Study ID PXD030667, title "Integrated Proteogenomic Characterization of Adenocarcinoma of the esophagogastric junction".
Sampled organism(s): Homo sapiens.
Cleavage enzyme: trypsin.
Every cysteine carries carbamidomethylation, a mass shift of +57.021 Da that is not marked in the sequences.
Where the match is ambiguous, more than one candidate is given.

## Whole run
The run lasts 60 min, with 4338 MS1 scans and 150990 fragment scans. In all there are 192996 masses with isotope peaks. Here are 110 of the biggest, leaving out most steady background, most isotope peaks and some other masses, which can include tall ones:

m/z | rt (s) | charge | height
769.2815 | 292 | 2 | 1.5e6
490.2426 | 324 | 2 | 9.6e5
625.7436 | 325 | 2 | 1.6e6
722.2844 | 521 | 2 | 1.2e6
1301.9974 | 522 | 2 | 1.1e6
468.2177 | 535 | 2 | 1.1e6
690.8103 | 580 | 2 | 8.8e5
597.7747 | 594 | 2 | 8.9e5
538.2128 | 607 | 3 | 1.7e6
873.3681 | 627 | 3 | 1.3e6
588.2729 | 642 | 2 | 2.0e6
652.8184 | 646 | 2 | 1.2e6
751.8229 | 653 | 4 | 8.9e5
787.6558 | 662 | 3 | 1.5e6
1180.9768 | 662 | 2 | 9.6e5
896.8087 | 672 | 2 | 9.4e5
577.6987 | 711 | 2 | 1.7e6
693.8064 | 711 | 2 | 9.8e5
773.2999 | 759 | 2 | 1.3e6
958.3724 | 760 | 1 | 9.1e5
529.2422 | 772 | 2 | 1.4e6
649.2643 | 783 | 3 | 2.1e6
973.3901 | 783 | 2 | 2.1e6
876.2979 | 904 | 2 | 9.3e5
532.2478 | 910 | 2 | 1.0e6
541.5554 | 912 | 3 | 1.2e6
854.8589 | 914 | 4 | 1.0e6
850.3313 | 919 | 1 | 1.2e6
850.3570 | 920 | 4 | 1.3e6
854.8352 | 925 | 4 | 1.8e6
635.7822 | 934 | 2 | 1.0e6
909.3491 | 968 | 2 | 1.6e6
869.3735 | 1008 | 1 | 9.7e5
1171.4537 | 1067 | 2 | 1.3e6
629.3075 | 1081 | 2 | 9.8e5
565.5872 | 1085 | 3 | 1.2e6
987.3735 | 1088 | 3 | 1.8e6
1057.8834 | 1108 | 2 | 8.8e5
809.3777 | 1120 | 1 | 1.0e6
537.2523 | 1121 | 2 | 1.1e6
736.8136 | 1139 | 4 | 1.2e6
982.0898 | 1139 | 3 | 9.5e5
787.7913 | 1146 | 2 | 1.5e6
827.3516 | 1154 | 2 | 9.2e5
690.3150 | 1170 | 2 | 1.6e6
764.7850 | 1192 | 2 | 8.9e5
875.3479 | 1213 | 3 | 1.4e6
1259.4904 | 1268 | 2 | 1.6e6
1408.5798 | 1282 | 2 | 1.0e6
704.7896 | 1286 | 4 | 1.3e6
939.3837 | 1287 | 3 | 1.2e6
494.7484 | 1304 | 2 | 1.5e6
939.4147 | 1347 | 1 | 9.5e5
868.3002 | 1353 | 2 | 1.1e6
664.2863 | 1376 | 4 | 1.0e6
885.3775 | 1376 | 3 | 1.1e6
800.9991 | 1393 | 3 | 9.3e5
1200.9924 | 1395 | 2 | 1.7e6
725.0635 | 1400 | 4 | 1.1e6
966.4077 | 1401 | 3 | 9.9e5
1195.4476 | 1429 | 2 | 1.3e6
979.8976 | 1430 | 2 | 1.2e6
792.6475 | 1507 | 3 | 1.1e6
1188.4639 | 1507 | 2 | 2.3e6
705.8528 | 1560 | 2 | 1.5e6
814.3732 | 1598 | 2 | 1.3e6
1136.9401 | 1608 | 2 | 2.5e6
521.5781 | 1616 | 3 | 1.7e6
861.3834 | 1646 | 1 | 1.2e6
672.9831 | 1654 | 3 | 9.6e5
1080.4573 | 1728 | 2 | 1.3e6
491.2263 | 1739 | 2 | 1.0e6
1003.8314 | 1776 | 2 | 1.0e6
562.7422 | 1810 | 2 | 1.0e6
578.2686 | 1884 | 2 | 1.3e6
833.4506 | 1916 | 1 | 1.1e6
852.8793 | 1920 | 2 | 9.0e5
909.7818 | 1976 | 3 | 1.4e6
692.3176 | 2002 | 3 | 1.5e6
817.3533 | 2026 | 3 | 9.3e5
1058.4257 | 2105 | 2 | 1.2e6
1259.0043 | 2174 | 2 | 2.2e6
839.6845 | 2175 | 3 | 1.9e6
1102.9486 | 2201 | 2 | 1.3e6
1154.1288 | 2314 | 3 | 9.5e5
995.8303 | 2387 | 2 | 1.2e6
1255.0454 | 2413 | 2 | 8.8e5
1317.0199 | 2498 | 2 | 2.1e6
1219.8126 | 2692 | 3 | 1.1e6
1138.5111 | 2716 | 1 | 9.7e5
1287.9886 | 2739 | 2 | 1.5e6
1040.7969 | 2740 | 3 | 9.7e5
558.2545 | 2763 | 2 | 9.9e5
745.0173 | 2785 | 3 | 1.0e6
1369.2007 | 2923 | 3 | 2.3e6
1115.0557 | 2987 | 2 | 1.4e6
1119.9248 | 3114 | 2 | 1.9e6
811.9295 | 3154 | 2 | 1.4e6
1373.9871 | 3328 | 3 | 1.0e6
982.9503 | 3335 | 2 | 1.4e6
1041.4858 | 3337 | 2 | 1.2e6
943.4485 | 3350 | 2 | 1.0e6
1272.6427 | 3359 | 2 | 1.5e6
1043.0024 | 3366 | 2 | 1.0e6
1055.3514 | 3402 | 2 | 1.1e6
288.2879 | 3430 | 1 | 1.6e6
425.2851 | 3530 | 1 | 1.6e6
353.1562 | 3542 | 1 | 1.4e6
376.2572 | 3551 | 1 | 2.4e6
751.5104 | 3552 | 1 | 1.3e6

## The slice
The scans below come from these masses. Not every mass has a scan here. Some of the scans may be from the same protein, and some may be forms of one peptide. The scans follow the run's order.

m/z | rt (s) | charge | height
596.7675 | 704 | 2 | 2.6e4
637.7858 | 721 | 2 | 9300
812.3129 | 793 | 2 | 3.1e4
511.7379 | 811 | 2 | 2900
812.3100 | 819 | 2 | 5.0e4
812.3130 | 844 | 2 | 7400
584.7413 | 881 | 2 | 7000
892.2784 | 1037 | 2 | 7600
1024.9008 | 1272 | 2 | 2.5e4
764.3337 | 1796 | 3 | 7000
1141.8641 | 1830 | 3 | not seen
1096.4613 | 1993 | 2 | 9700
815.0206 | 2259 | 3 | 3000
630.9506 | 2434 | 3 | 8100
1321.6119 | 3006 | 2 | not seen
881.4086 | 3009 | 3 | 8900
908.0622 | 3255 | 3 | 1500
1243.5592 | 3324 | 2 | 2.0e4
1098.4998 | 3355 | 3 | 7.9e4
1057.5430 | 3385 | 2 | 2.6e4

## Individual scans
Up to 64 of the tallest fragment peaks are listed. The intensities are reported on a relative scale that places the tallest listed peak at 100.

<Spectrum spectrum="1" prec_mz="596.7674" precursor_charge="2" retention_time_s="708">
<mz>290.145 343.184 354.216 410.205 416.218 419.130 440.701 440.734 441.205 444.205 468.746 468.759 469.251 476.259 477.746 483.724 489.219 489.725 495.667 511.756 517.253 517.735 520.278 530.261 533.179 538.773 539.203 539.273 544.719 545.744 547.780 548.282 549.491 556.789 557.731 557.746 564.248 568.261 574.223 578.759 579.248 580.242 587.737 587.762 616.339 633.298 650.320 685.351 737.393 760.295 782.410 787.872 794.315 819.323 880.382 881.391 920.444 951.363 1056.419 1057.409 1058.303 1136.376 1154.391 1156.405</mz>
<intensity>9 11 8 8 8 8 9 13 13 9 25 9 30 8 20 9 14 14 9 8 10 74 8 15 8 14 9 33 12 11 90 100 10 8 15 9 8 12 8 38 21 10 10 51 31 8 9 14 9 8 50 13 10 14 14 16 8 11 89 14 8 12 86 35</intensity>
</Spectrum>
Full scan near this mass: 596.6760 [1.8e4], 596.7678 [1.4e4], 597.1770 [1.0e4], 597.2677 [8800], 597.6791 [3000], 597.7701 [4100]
Annotation:
prec-H3PO4(2+) iso1	548.28
prec-H3PO4(2+)	547.78
y9(2+)	517.74
prec-H2O(2+)	587.76
y7-H3PO4	782.41
y5	616.34
y9-H3PO4(2+) iso1	469.25
y9-H3PO4(2+)	468.75
y7	880.38
y8(2+) iso1	489.73
y8(2+)	489.22
y6-H3PO4	685.35
y10(2+)	568.26
y6-H3PO4(2+)	343.18
y7(2+)	440.70
y2	290.15
b10-H3PO4	920.44
b5	410.21
internal GPPS[Phospho]	419.13
Peptide: GTGPPS[Phospho]PTKDR [firm]
Protein: Tubulinyl-Tyr carboxypeptidase 1 (VASH1, Q7L8A9)

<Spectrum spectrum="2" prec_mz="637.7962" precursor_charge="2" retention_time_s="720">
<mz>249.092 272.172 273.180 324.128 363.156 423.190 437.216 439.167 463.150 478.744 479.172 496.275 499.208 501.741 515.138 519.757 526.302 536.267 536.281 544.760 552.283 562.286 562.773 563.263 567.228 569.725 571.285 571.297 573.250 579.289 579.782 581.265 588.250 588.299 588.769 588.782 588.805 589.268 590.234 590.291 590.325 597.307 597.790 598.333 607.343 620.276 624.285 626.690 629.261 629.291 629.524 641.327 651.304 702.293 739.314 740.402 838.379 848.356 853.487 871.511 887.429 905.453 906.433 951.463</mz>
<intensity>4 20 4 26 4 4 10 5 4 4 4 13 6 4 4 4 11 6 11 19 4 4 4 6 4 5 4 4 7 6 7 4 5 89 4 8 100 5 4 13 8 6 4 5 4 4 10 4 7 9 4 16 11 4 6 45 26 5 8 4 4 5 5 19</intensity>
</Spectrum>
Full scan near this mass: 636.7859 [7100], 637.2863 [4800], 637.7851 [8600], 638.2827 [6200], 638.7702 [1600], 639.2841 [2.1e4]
Annotation:
prec-H3PO4(2+)	588.81
y7-H3PO4	740.40
y7	838.38
b3	324.13
y2	272.17
y8	951.46
y9(2+)	544.76
y6-H3PO4	641.33
b5	536.28
y5-H3PO4	526.30
b6	651.30
b4	437.22
y5	624.29
prec-NH3(2+)	629.29
y8-H3PO4	853.49
y6	739.31
y3	439.17
b9-H3PO4	905.45
Peptide: GEHLVDGKS[Phospho]PR [firm]
Protein: Ras-specific guanine nucleotide-releasing factor 2 (RASGRF2, O14827)

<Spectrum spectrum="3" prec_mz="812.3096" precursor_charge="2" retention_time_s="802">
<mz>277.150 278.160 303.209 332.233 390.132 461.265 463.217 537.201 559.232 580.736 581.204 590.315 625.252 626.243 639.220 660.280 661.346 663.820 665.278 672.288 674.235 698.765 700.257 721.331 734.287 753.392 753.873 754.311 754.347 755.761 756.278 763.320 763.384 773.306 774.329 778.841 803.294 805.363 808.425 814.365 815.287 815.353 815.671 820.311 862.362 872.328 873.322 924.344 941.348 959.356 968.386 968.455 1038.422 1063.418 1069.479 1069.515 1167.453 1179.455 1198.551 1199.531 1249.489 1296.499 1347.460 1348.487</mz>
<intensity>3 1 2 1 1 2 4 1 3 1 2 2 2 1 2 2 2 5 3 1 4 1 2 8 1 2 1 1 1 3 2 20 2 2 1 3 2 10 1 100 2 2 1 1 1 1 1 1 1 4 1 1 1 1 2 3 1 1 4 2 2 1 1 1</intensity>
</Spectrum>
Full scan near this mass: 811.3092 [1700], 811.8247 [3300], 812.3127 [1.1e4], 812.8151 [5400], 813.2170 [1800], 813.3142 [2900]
Annotation:
prec-H3PO4(2+)	763.32
y8	959.36
y12(2+)	674.24
b4	463.22
y13(2+)	755.76
b2	277.15
b6	665.28
y2	303.21
y10(2+)	581.20
y12-H3PO4	1249.49
y5	700.26
y6	815.29
prec-H2O(2+)	803.29
y12-H3PO4(2+)	625.25
y12	1347.46
y7-H3PO4	774.33
y8-H2O	941.35
y10-H3PO4	1063.42
b7-H2O	734.29
y7	872.33
b9	924.34
Peptide: LYADSDSGDDS[Phospho]DKR [firm]
Protein: Kinesin-like protein KIF1C (KIF1C, O43896)

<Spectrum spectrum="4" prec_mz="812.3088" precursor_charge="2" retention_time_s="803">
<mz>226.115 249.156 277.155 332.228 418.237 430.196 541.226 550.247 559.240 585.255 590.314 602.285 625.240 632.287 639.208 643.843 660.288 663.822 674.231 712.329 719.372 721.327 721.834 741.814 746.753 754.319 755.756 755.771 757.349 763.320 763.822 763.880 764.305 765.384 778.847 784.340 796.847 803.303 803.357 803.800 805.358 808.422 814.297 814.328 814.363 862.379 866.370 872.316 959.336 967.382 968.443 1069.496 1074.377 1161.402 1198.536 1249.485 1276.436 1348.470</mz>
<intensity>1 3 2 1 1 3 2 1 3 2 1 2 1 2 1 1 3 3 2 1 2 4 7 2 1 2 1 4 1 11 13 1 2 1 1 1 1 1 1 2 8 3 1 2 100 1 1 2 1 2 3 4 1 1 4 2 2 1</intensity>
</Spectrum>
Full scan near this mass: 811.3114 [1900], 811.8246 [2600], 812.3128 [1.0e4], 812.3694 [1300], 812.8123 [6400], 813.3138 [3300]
Same precursor as scan 3 and at about the same time. Recurring here: scan 3's b2, y7, y8, y12(2+) and y13(2+).
Annotation:
prec-H3PO4(2+) iso1	763.82
prec-H3PO4(2+)	763.32
y13(2+)	755.77
a2	249.16
y12-H3PO4	1249.49
b2	277.16
y5-H3PO4	602.29
y11	1276.44
prec-NH3(2+)	803.80
y12(2+)	674.23
y7	872.32
prec-H2O(2+)	803.30
y8	959.34
y9	1074.38
b5	550.25
y3	418.24
y12-H3PO4(2+)	625.24
y13-H2O(2+)	746.75
y10	1161.40
Peptide: LYADSDSGDDS[Phospho]DKR [firm]
Protein: Kinesin-like protein KIF1C (KIF1C, O43896)

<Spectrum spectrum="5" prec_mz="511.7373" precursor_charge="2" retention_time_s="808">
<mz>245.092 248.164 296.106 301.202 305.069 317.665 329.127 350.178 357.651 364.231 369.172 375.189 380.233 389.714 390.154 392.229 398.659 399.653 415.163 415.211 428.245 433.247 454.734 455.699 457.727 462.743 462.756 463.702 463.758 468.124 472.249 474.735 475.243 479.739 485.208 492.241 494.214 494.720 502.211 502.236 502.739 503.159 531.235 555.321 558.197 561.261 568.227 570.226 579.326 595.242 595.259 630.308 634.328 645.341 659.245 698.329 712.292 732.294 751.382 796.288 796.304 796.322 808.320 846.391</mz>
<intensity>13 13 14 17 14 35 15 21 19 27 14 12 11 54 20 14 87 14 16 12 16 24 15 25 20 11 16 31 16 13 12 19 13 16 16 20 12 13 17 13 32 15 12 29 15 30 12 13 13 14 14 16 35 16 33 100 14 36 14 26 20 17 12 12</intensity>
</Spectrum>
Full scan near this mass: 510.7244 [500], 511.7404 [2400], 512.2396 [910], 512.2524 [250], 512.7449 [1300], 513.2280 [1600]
Annotation:
y6-H3PO4	698.33
y6(2+)	398.66
y5	659.25
prec-H2O(2+)	502.74
y5-H3PO4	561.26
b3	364.23
y6	796.30
y4	492.24
prec-H3PO4(2+)	462.76
prec-CH4SO(2+)	479.74
y2	248.16
b4	531.24
Peptide: LLHS[Phospho]PM[Oxidation]TK [good]
Protein: Guanine nucleotide-binding protein-like 3-like protein (GNL3L, Q9NVN8)

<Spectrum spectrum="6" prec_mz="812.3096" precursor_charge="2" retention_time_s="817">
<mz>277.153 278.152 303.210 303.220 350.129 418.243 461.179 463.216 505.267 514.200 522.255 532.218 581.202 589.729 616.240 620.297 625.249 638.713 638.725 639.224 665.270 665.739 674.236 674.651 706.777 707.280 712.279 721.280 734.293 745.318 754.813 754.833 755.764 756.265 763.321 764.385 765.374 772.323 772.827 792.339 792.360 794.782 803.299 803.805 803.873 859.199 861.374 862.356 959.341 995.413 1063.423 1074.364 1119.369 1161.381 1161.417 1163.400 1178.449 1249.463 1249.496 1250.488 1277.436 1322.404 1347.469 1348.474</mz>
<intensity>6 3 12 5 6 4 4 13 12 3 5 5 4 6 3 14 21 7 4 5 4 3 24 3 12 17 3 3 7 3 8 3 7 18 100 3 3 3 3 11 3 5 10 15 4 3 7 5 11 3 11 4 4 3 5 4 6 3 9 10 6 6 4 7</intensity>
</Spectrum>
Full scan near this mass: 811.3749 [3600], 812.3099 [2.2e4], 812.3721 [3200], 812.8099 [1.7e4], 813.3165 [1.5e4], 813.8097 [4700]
The same precursor as scan 3 and at about the same time. A modification may sit on another residue here, which would move the fragments between the two sites. The peaks in common include scan 3's b4, b6, y2, y8, y10(2+), y12, y12(2+) and y13(2+).
Annotation:
prec-H3PO4(2+)	763.32
y12(2+)	674.24
y12-H3PO4(2+)	625.25
y13-H3PO4(2+) iso1	707.28
prec-NH3(2+)	803.81
y5	620.30
b4	463.22
y13-H3PO4(2+)	706.78
y2	303.21
y4	505.27
y10-H3PO4	1063.42
y8	959.34
y7	792.34
prec-H2O(2+)	803.30
y12-H3PO4	1249.50
b7-H3PO4	734.29
y8-H3PO4	861.37
y13(2+)	755.76
b2	277.15
y11-H3PO4	1178.45
y11-H3PO4(2+)	589.73
y10	1161.42
y10-H3PO4(2+)	532.22
y11(2+) iso1	639.22
b10	1119.37
y12	1347.47
b6	665.27
y11(2+)	638.73
y10(2+)	581.20
y3	418.24
y9	1074.36
Peptide: LYADSDS[Phospho]GDDSDKR [firm]
Protein: Kinesin-like protein KIF1C (KIF1C, O43896)

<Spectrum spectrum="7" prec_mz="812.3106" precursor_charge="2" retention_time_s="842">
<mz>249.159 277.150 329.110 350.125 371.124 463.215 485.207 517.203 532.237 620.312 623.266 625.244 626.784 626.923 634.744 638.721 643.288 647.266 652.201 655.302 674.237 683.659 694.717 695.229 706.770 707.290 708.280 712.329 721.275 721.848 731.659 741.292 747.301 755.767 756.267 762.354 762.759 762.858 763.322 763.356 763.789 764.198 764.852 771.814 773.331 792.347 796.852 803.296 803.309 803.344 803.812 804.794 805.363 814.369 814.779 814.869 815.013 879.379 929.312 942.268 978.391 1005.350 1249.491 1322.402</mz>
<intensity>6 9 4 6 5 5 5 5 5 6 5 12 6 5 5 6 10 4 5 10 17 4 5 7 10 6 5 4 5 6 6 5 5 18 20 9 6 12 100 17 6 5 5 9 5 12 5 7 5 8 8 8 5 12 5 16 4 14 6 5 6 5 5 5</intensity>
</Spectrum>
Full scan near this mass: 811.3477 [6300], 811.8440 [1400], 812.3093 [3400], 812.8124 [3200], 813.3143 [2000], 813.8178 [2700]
Same precursor as scan 3. A modification may sit on another residue here, which would move the fragments between the two sites. Recurring here: scan 3's b2, b4, y12(2+) and y13(2+).
Annotation:
prec-H3PO4(2+)	763.32
y13(2+) iso1	756.27
y13(2+)	755.77
y12(2+)	674.24
y8	879.38
y7	792.35
y12-H3PO4(2+)	625.24
y13-H3PO4(2+)	706.77
b2	277.15
prec-NH3(2+)	803.81
y11(2+)	638.72
a2	249.16
b5-H3PO4	532.24
prec-H2O(2+)	803.31
b4	463.22
y12-H3PO4	1249.49
b6-H3PO4	647.27
Peptide: LYADS[Phospho]DSGDDSDKR [firm]
Protein: Kinesin-like protein KIF1C (KIF1C, O43896)

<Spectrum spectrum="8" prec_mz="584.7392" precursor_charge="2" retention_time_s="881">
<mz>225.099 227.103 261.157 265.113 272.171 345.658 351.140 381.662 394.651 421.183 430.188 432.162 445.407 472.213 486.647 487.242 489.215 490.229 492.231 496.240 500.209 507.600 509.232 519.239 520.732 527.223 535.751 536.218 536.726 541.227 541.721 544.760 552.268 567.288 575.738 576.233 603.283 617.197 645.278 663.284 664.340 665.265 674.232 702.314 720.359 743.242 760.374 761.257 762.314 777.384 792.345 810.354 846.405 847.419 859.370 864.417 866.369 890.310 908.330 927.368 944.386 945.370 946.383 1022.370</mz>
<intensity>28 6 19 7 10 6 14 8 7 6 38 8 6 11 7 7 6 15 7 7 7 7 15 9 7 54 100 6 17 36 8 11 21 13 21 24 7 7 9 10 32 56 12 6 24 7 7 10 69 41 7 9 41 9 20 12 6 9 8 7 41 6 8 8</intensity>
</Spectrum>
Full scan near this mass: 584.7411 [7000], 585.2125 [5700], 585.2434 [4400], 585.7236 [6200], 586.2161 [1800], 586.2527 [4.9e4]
Annotation:
prec-H3PO4(2+)	535.75
y9	944.39
y8	777.38
y9-H3PO4	846.41
y10(2+)	541.23
b2	225.10
prec-NH3(2+)	576.23
y7	720.36
y5	552.27
prec-H2O(2+)	575.74
y2	261.16
b4-H3PO4	351.14
b7	674.23
b8-H3PO4	663.28
b8	761.26
b9-H2O	890.31
b9-H3PO4	810.35
b6-H3PO4	519.24
b9	908.33
b10	1022.37
y10-H3PO4(2+)	492.23
y9-NH3	927.37
y8-NH3	760.37
b6	617.20
b8-H2O	743.24
Peptide: SHS[Phospho]GPAGSFNK [firm]
Protein: ERBB receptor feedback inhibitor 1 (ERRFI1, Q9UJM3)

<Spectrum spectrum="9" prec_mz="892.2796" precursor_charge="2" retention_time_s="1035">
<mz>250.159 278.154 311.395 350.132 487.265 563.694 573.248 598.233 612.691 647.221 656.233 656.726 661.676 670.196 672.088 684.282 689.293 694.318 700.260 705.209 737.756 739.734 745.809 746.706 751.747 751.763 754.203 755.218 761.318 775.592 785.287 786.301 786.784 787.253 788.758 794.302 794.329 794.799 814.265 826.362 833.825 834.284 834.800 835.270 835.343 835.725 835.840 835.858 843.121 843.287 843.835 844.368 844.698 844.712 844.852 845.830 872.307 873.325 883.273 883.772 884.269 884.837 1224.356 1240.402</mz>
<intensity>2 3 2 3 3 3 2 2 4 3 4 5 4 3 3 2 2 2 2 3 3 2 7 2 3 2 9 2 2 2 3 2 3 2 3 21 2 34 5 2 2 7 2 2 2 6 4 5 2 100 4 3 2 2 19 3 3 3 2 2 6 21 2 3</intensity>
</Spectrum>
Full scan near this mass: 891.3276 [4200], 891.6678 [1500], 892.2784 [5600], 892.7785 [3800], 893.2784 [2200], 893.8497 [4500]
Relative to scan 3, the neutral mass is about 159.94 Da heavier. Recurring here: scan 3's y5. Moved by the same mass, divided by the ion's charge: scan 3's y12(2+) to 754.20, y13(2+) to 835.73.
Annotation:
prec-H3PO4(2+)	843.29
y12(2+)	754.20
y13(2+)	835.73
b7-H3PO4	814.27
y12-H3PO4(2+)	705.21
internal YAD	350.13
y7	872.31
y4-H3PO4	487.27
prec-NH3(2+)	883.77
y5	700.26
prec-H2O(2+)	883.27
Peptide: LYADS[Phospho]DS[Phospho]GDDS[Phospho]DKR [tentative]
Protein: Kinesin-like protein KIF1C (KIF1C, O43896), if the peptide is right

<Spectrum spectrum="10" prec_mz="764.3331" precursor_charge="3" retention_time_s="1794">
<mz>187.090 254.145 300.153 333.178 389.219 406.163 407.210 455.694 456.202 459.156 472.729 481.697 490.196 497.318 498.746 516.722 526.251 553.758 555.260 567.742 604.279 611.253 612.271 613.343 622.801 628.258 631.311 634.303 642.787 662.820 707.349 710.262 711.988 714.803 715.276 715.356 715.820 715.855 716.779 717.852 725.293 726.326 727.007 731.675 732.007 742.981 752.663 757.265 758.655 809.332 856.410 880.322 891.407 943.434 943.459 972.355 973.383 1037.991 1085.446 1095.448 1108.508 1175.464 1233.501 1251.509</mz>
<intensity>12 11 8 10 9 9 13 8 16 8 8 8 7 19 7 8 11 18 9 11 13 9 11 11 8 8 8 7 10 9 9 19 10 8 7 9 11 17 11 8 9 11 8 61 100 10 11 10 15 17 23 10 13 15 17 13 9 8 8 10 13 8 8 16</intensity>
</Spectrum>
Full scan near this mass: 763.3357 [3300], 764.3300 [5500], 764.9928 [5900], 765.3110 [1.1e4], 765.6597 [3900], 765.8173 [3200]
Annotation:
prec-H3PO4(3+) iso1	732.01
prec-H3PO4(3+)	731.68
y7	856.41
y4	497.32
b5	710.26
y9(2+)	553.76
y8	943.46
b6	809.33
prec-NH3(3+)	758.66
y10(2+)	604.28
y16(2+)	891.41
internal AEV	300.15
b7(2+)	455.69
b8-H2O(2+)	490.20
Peptide: RWS[Phospho]AEVTSSTYSDEDRPPK [firm]
Protein: ERBB receptor feedback inhibitor 1 (ERRFI1, Q9UJM3)

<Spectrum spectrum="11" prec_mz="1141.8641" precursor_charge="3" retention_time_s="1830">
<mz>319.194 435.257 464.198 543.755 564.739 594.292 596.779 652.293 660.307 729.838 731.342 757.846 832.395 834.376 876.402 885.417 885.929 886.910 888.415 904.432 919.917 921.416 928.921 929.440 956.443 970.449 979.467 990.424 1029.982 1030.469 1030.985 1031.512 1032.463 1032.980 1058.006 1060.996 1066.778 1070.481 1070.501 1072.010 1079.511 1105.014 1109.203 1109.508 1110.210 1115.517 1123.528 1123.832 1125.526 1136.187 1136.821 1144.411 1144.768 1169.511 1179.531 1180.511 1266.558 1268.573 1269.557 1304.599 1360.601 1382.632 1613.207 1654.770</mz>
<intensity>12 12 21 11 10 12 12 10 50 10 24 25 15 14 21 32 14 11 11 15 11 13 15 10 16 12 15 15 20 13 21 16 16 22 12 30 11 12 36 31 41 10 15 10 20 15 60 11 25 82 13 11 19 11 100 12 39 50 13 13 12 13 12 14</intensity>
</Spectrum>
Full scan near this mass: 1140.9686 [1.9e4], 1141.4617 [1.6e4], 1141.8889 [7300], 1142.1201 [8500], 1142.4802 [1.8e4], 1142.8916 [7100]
Annotation:
y11	1179.53
prec-NH3(3+)	1136.19
b6	660.31
b23(2+)	1079.51
y12	1266.56
b11-H2O	1070.50
b19(2+)	885.42
y22(2+)	1061.00
b16(2+)	757.85
b7	731.34
b4	464.20
b19-H2O(2+)	876.40
b22(2+)	1029.98
y21(2+)	1032.46
b21(2+)	979.47
b20(2+)	928.92
b8	832.40
prec-H3PO4(3+)	1109.20
y16	1654.77
y29(2+)	1382.63
b14	1360.60
y5	594.29
b21-H2O(2+)	970.45
b20-H2O(2+)	919.92
b13(2+)	652.29
Peptide: KAPS[Phospho]PVATAGQSQGPGPSASTTVSPSDTANCSVTK [good]
Protein: Sine oculis-binding protein homolog (SOBP, A7XYQ1)

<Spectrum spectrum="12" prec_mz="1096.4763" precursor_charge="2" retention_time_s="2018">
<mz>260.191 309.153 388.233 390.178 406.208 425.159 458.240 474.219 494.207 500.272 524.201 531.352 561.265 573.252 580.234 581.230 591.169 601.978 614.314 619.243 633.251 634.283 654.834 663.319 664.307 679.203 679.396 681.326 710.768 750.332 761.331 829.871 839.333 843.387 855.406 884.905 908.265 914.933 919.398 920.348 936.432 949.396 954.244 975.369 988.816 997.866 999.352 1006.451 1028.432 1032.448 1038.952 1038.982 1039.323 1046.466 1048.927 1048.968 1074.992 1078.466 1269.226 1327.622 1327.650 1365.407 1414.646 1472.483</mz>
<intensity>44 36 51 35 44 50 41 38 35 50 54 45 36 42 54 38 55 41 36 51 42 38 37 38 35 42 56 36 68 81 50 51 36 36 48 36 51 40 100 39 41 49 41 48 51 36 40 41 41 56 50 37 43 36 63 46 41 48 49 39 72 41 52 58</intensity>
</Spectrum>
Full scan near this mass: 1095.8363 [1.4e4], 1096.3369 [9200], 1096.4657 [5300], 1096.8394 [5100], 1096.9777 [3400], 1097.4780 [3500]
Annotation:
b7-H2O	681.33
y7	843.39
Peptide: GLSSPEQS[Phospho]PGTVEENVDNPR [speculative]; or GLSS[Phospho]PEQSPGTVEENVDNPR [speculative]; or GLS[Phospho]SPEQSPGTVEENVDNPR [speculative]
Too few site-determining ions to place the modification firmly.
Protein: Ras-specific guanine nucleotide-releasing factor 2 (RASGRF2, O14827), if the peptide is right

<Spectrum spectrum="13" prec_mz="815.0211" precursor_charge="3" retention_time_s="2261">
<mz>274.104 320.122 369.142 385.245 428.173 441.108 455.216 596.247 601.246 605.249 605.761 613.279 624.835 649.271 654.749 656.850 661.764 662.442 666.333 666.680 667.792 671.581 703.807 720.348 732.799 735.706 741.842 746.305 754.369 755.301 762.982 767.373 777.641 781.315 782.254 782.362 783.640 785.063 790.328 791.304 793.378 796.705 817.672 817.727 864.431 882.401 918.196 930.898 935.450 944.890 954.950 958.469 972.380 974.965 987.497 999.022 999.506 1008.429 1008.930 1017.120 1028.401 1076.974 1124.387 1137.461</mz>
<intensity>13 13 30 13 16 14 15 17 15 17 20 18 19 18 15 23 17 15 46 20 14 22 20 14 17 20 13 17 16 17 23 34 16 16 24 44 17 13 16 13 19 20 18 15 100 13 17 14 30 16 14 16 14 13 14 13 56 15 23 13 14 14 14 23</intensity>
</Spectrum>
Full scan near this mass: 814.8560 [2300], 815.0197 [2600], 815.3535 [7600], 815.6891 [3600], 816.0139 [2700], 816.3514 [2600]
Annotation:
y8	864.43
y6	666.33
prec-H3PO4(3+)	782.36
y7	767.37
y12(2+)	624.84
b4	441.11
y21-NH3(2+)	1076.97
b11	1124.39
internal ALSL	385.25
b3	274.10
Peptide: SADS[Phospho]PPGCSGQALSLAPTPAEHGR [tentative]; or SADSPPGCSGQALS[Phospho]LAPTPAEHGR [speculative]; or SADSPPGCS[Phospho]GQALSLAPTPAEHGR [speculative]; or S[Phospho]ADSPPGCSGQALSLAPTPAEHGR [speculative]
Too few site-determining ions to place the modification firmly.
Protein: Sine oculis-binding protein homolog (SOBP, A7XYQ1)

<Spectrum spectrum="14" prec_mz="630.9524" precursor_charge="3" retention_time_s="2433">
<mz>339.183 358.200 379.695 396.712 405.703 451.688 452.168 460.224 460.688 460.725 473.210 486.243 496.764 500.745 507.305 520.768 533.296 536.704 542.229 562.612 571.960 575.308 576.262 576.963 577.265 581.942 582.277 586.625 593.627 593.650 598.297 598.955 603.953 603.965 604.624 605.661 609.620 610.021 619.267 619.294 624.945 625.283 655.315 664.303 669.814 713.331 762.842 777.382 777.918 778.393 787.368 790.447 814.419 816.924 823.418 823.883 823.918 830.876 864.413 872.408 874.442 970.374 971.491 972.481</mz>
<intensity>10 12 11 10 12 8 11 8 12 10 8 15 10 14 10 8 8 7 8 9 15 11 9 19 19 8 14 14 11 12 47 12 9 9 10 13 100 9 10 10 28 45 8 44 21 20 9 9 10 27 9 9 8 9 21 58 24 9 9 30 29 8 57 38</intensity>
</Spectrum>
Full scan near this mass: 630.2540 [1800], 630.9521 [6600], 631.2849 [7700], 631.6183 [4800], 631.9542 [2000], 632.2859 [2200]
Annotation:
prec-CH4SO(3+)	609.62
y14(2+)	823.88
y8	971.49
prec-H3PO4(3+)	598.30
prec-NH3(3+)	625.28
y5	664.30
y15(2+)	872.41
y7	874.44
prec-H2O(3+)	624.95
y15-H3PO4(2+) iso1	823.92
y15-H3PO4(2+)	823.42
y4	577.27
y8(2+)	486.24
y15(3+) iso1	582.28
b8(2+)	460.69
b8-NH3(2+)	452.17
y6	777.38
b8-H2O(2+)	451.69
y9-H3PO4(2+)	520.77
b9-H3PO4(2+)	460.22
y3-NH3	473.21
y15(3+)	581.94
b5-NH3	542.23
Peptide: M[Oxidation]PSARPPS[Phospho]PPLSSWER [good]
Protein: Kinesin-like protein KIF1C (KIF1C, O43896)

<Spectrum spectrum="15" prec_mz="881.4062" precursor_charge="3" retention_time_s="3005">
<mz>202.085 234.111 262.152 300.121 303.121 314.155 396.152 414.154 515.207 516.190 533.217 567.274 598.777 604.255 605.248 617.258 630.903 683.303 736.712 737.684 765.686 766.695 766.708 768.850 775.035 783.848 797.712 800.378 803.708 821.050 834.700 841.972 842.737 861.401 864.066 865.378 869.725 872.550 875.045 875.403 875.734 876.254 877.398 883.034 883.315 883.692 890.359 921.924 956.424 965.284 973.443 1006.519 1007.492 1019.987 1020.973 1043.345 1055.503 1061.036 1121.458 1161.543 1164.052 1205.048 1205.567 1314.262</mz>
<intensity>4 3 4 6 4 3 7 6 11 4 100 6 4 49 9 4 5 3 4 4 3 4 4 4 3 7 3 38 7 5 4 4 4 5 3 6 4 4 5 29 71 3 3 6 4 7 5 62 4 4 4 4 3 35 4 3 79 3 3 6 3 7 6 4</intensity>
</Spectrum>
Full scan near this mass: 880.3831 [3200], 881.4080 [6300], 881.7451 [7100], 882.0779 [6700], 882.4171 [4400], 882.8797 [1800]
Annotation:
y5	533.22
b19(2+)	1055.50
prec-NH3(3+)	875.73
b16(2+)	921.92
y6	604.26
y8	800.38
b18(2+)	1019.99
prec-H2O(3+)	875.40
y5-H2O	515.21
b22(2+)	1205.05
b14(2+)	783.85
b21(2+)	1161.54
internal PVAPDS	567.27
b15(2+)	865.38
b8-H2O	890.36
b19-H3PO4(2+)	1006.52
y11-NH3(2+)	598.78
y5-NH3	516.19
b11(2+)	617.26
y2	234.11
Peptide: RGQSPQSS[Phospho]PDLPVHYIPVAPDSNT [tentative]; or RGQS[Phospho]PQSSPDLPVHYIPVAPDSNT [speculative]; or RGQSPQS[Phospho]SPDLPVHYIPVAPDSNT [speculative]
Too few site-determining ions to place the modification firmly.
Protein: C-X-C motif chemokine 16 (CXCL16, Q9H2A7)

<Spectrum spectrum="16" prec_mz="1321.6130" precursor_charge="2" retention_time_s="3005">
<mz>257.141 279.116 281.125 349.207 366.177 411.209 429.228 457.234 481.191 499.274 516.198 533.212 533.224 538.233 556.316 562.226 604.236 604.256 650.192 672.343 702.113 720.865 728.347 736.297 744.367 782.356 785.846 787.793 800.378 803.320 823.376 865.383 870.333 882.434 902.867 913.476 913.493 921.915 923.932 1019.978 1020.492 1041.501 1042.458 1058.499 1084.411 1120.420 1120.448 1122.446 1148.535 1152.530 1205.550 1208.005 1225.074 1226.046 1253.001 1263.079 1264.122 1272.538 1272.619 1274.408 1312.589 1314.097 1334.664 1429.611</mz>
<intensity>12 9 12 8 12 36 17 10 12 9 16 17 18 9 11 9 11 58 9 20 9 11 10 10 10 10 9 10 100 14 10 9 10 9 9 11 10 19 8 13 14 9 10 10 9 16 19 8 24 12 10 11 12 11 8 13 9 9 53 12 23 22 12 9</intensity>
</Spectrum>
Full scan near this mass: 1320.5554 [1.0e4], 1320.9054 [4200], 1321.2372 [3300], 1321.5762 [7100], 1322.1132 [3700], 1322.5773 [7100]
Annotation:
y8	800.38
y6	604.26
prec-H3PO4(2+)	1272.62
b4-H3PO4	411.21
prec-H2O(2+)	1312.59
b16(2+)	921.92
b10	1120.45
y5	533.22
y5-NH3	516.20
b7-H2O	803.32
b18(2+)	1019.98
b21-H2O(2+)	1152.53
y9	913.48
y8-H2O	782.36
y10-H2O	1058.50
b15(2+)	865.38
Peptide: RGQS[Phospho]PQSSPDLPVHYIPVAPDSNT [fair]; or RGQSPQSS[Phospho]PDLPVHYIPVAPDSNT [speculative]; or RGQSPQS[Phospho]SPDLPVHYIPVAPDSNT [speculative]
Too few site-determining ions to place the modification firmly.
Protein: C-X-C motif chemokine 16 (CXCL16, Q9H2A7)

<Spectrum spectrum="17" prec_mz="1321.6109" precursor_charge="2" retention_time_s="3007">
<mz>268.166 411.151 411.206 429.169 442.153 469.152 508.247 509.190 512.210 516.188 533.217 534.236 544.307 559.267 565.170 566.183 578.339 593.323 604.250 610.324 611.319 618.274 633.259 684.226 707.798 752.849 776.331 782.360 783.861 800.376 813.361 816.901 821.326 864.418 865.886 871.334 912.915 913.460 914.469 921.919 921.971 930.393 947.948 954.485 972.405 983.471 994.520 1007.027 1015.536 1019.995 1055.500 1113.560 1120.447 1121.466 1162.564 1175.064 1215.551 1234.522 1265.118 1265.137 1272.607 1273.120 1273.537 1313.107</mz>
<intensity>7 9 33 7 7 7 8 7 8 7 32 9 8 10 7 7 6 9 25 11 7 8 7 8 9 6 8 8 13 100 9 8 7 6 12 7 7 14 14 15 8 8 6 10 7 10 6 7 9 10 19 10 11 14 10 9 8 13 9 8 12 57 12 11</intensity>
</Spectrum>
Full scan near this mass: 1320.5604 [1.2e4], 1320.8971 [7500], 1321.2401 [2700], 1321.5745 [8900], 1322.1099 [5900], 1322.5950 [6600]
Annotation:
y8	800.38
b4-H3PO4	411.21
y5	533.22
y6	604.25
b19(2+)	1055.50
b16(2+)	921.92
y9 iso1	914.47
y9	913.46
b14(2+)	783.86
prec-H3PO4(2+)	1272.61
prec-NH3(2+)	1313.11
b10	1120.45
b18(2+)	1020.00
y8-H2O	782.36
b4	509.19
internal PVA	268.17
b7	821.33
b16-H2O(2+)	912.92
y5-NH3	516.19
Peptide: RGQS[Phospho]PQSSPDLPVHYIPVAPDSNT [good]
Protein: C-X-C motif chemokine 16 (CXCL16, Q9H2A7)

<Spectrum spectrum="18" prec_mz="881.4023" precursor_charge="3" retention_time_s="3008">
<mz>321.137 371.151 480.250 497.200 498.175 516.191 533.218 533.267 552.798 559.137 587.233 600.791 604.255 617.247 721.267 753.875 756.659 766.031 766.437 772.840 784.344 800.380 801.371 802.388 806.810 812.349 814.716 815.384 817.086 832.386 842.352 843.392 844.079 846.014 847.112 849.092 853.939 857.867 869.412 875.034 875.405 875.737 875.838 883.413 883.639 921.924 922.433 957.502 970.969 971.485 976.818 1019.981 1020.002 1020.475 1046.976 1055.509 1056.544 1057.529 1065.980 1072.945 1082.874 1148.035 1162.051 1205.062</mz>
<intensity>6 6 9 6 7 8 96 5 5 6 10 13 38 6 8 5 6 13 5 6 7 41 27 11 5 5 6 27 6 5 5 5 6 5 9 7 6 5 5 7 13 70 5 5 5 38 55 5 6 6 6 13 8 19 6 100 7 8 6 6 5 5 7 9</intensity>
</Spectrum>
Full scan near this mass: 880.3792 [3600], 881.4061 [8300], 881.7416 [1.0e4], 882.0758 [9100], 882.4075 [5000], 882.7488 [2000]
Annotation:
b19(2+)	1055.51
y5	533.22
prec-NH3(3+)	875.74
b16(2+) iso1	922.43
y8	800.38
y6	604.26
b16(2+)	921.92
b18(2+) iso1	1020.48
prec-H2O(3+)	875.41
b18(2+)	1019.98
y6-NH3	587.23
b22(2+)	1205.06
y5-NH3	516.19
internal APDS	371.15
b19-NH3(2+)	1046.98
y3	321.14
Peptide: RGQSPQSS[Phospho]PDLPVHYIPVAPDSNT [speculative]; or RGQSPQSSPDLPVHY[Phospho]IPVAPDSNT [speculative]; or RGQS[Phospho]PQSSPDLPVHYIPVAPDSNT [speculative]; or RGQSPQS[Phospho]SPDLPVHYIPVAPDSNT [speculative]
Too few site-determining ions to place the modification firmly.
Protein: C-X-C motif chemokine 16 (CXCL16, Q9H2A7), if the peptide is right

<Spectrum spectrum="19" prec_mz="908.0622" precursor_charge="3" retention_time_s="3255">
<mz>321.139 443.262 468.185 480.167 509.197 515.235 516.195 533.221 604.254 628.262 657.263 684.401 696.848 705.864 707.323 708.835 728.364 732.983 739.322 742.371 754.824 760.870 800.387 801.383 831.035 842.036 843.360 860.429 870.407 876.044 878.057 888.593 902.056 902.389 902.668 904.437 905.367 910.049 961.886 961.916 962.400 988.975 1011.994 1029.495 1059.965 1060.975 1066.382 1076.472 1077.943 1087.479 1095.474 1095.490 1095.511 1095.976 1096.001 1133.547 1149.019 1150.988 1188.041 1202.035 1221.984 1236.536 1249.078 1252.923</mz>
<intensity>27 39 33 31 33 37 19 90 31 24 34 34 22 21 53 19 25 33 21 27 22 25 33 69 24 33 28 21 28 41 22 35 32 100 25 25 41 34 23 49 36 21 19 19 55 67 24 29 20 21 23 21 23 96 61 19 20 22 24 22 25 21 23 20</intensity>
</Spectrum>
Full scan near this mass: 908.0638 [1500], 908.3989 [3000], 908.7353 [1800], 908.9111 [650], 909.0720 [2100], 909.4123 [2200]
Annotation:
prec-NH3(3+)	902.39
y5	533.22
b18(2+)	1059.97
b16(2+)	961.92
b15(2+)	905.37
b11(2+)	657.26
y8	800.39
prec-H2O(3+)	902.06
y6	604.25
y3	321.14
y13-NH3(2+)	696.85
b19(2+)	1095.49
b22-NH3(2+)	1236.54
y5-NH3	516.20
Peptide: RGQSPQS[Phospho]S[Phospho]PDLPVHYIPVAPDSNT [tentative]; or RGQS[Phospho]PQSS[Phospho]PDLPVHYIPVAPDSNT [speculative]; or RGQS[Phospho]PQS[Phospho]SPDLPVHYIPVAPDSNT [speculative]
Too few site-determining ions to place the modification firmly.
Protein: C-X-C motif chemokine 16 (CXCL16, Q9H2A7)

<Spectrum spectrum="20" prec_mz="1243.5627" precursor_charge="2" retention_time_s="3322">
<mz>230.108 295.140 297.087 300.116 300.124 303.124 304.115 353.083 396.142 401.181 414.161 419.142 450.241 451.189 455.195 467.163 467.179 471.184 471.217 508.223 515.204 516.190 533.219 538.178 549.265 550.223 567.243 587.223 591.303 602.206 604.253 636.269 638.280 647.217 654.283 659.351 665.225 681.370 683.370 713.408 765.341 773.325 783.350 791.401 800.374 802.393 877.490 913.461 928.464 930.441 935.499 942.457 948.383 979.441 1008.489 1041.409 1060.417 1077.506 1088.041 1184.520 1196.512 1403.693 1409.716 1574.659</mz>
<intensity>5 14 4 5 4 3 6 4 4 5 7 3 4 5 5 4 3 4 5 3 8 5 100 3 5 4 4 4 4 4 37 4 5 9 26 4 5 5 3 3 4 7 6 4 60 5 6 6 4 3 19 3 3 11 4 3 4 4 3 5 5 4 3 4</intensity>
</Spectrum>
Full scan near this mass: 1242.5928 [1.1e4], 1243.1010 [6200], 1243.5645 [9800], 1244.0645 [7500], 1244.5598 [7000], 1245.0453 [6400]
Compared with scan 17, the neutral mass is about 156.10 Da lighter. The peaks in common include that scan's y5, y6, y8 and y9. Moved by the same mass: that scan's b7 to 665.23 (b6 here).
Annotation:
y5	533.22
y8	800.37
y6	604.25
b7-H3PO4	654.28
b10-H3PO4	979.44
b6-H2O	647.22
y5-H2O	515.20
internal PDSN	414.16
y9	913.46
y3-NH3	304.12
y8-NH3	783.35
b6	665.23
y5-NH3	516.19
internal SPD	300.12
y6-NH3	587.22
b18-H3PO4(2+)	928.46
b3	353.08
internal PDLPVH	659.35
b6-H3PO4	567.24
y4-NH3	419.14
y3-H2O	303.12
y13	1409.72
Peptide: GQS[Phospho]PQSSPDLPVHYIPVAPDSNT [good]; or GQSPQS[Phospho]SPDLPVHYIPVAPDSNT [speculative]
Too few site-determining ions to place the modification firmly.
Protein: C-X-C motif chemokine 16 (CXCL16, Q9H2A7)

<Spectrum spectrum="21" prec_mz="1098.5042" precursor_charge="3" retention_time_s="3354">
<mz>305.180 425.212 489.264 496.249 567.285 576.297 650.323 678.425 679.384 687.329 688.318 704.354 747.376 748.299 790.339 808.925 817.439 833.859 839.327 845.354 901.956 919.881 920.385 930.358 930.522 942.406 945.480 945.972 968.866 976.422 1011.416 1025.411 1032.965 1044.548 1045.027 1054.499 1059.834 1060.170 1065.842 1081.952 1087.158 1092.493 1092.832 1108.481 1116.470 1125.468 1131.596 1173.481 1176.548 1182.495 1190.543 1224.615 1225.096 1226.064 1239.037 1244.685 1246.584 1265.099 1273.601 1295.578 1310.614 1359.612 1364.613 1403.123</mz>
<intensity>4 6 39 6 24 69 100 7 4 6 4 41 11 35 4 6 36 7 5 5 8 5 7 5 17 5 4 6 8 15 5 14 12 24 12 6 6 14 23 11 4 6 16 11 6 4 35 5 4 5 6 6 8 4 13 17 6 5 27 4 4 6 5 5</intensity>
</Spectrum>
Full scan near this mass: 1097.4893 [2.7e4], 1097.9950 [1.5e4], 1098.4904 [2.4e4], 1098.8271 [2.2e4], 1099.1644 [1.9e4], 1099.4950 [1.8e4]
Annotation:
b7-H3PO4	650.32
y6	576.30
y7	704.35
y5	489.26
y8	817.44
b7	748.30
y11	1131.60
y25(2+)	1273.60
b6	567.29
prec-H3PO4(3+)	1065.84
y9	930.52
y12	1244.69
prec-NH3(3+)	1092.83
b20-H3PO4(2+)	976.42
b20(2+)	1025.41
b24(2+)	1239.04
b21-H3PO4(2+)	1032.97
b21(2+)	1081.95
b11-H3PO4	1108.48
b8-H3PO4	747.38
b19(2+)	968.87
y18(2+)	901.96
b17-H3PO4(2+)	833.86
b19-H3PO4(2+) iso1	920.39
y16(2+)	808.93
prec-H2O(3+)	1092.49
b5	496.25
y7-NH3	687.33
y25-H3PO4(2+)	1224.62
b22-H2O(2+)	1116.47
b4	425.21
b26(2+)	1359.61
b25-H3PO4(2+)	1246.58
b8	845.35
b27(2+)	1403.12
b23-H2O(2+)	1173.48
b19-H3PO4(2+)	919.88
b9	942.41
b23(2+)	1182.50
b16(2+)	839.33
y25-NH3(2+)	1265.10
b25(2+)	1295.58
y23(2+)	1176.55
b16-H3PO4(2+)	790.34
y3	305.18
b26-H3PO4(2+)	1310.61
y19(2+)	945.48
b22(2+)	1125.47
y13(2+)	679.38
Peptide: HSVTAAT[Phospho]PPPS[Phospho]PTSGESGDLLSNLLQSPSSAK [good]; or HSVTAAT[Phospho]PPPSPTS[Phospho]GESGDLLSNLLQSPSSAK [speculative]
Too few site-determining ions to place the modification firmly.
Protein: Exportin-6 (XPO6, Q96QU8)

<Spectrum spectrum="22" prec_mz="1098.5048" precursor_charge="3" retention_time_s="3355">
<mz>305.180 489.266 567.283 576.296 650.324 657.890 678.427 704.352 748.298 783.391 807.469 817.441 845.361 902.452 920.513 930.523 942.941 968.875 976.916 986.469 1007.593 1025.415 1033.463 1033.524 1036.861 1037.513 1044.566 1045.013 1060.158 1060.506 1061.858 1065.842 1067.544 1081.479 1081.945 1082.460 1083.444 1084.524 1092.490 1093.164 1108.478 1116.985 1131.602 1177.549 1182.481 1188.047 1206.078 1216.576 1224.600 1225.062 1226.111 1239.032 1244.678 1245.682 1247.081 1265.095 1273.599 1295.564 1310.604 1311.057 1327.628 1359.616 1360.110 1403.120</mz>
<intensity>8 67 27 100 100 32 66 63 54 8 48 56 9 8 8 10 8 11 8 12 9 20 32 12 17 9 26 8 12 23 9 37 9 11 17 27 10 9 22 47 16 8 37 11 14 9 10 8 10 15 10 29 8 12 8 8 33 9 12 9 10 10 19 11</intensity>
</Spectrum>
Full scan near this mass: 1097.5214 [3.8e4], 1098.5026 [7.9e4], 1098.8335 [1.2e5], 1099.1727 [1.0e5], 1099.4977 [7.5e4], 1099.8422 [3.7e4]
Same precursor as scan 21 and at about the same time. Shared peaks include scan 21's y5, y6, y7, y8, y9, y11, y12 and y25(2+).
Annotation:
y6	576.30
b7-H3PO4	650.32
y5	489.27
y7	704.35
y8	817.44
b7	748.30
y11	1131.60
prec-H3PO4(3+)	1065.84
y25(2+)	1273.60
b24(2+)	1239.03
b6	567.28
y10	1044.57
prec-H2O(3+)	1092.49
b20(2+)	1025.42
b26(2+) iso1	1360.11
b21(2+)	1081.95
b11-H3PO4	1108.48
y24(2+)	1225.06
b23(2+)	1182.48
b26-H3PO4(2+)	1310.60
y12 iso1	1245.68
b27(2+)	1403.12
b19(2+)	968.88
y25-H3PO4(2+)	1224.60
b26(2+)	1359.62
y9	930.52
b8	845.36
b25(2+)	1295.56
y24-NH3(2+)	1216.58
y3	305.18
y12	1244.68
y25-NH3(2+)	1265.10
Peptide: HSVTAAT[Phospho]PPPS[Phospho]PTSGESGDLLSNLLQSPSSAK [tentative]; or HSVTAAT[Phospho]PPPSPTSGES[Phospho]GDLLSNLLQSPSSAK [speculative]; or HS[Phospho]VTAATPPPS[Phospho]PTSGESGDLLSNLLQSPSSAK [speculative]; or HSVTAAT[Phospho]PPPSPTS[Phospho]GESGDLLSNLLQSPSSAK [speculative]
Too few site-determining ions to place the modification firmly.
Protein: Exportin-6 (XPO6, Q96QU8), if the peptide is right

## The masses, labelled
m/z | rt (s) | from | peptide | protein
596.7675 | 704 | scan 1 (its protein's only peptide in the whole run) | GTGPPS[Phospho]PTKDR | VASH1 (rests on one peptide)
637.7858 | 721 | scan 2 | GEHLVDGKS[Phospho]PR | RASGRF2
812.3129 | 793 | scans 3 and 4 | LYADSDSGDDS[Phospho]DKR | KIF1C
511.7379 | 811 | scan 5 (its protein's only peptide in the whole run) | LLHS[Phospho]PM[Oxidation]TK | GNL3L (rests on one peptide)
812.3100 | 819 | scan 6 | LYADSDS[Phospho]GDDSDKR | KIF1C
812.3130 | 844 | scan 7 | LYADS[Phospho]DSGDDSDKR | KIF1C
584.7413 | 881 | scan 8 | SHS[Phospho]GPAGSFNK | ERRFI1
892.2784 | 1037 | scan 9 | LYADS[Phospho]DS[Phospho]GDDS[Phospho]DKR (uncertain) | KIF1C, if the peptide is right
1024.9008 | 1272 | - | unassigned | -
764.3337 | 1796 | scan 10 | RWS[Phospho]AEVTSSTYSDEDRPPK | ERRFI1
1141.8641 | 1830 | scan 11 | KAPS[Phospho]PVATAGQSQGPGPSASTTVSPSDTANCSVTK | SOBP
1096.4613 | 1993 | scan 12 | GLSSPEQS[Phospho]PGTVEENVDNPR (only a guess) | RASGRF2, if the peptide is right
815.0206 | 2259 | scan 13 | SADS[Phospho]PPGCSGQALSLAPTPAEHGR (site uncertain) | SOBP
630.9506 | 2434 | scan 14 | M[Oxidation]PSARPPS[Phospho]PPLSSWER | KIF1C
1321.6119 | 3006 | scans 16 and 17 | RGQS[Phospho]PQSSPDLPVHYIPVAPDSNT | CXCL16
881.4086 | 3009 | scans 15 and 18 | RGQSPQSS[Phospho]PDLPVHYIPVAPDSNT (site uncertain) | CXCL16
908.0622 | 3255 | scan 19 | RGQSPQS[Phospho]S[Phospho]PDLPVHYIPVAPDSNT (site uncertain) | CXCL16
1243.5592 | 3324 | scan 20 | GQS[Phospho]PQSSPDLPVHYIPVAPDSNT (site uncertain) | CXCL16
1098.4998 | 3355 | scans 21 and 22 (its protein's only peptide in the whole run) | HSVTAAT[Phospho]PPPS[Phospho]PTSGESGDLLSNLLQSPSSAK (site uncertain) | XPO6 (rests on one peptide)
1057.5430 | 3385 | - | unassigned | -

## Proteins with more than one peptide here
- Scans 3, 4, 6, 7 and 14: 2 peptides of Kinesin-like protein KIF1C (KIF1C, O43896). These scans cover residues 670-683 and 908-923 of its 1103 residues. Scan 9 may belong here too.
- Scans 8 and 10: 2 peptides of ERBB receptor feedback inhibitor 1 (ERRFI1, Q9UJM3). These scans cover residues 249-259 and 300-318 of its 462 residues.
- Scans 11 and 13: 2 peptides of Sine oculis-binding protein homolog (SOBP, A7XYQ1). These scans cover residues 310-344 and 594-617 of its 873 residues.
- Scans 15, 16, 17, 19 and 20: 2 peptides of C-X-C motif chemokine 16 (CXCL16, Q9H2A7). These scans cover residues 231-254 of its 254 residues. Scan 18 may belong here too.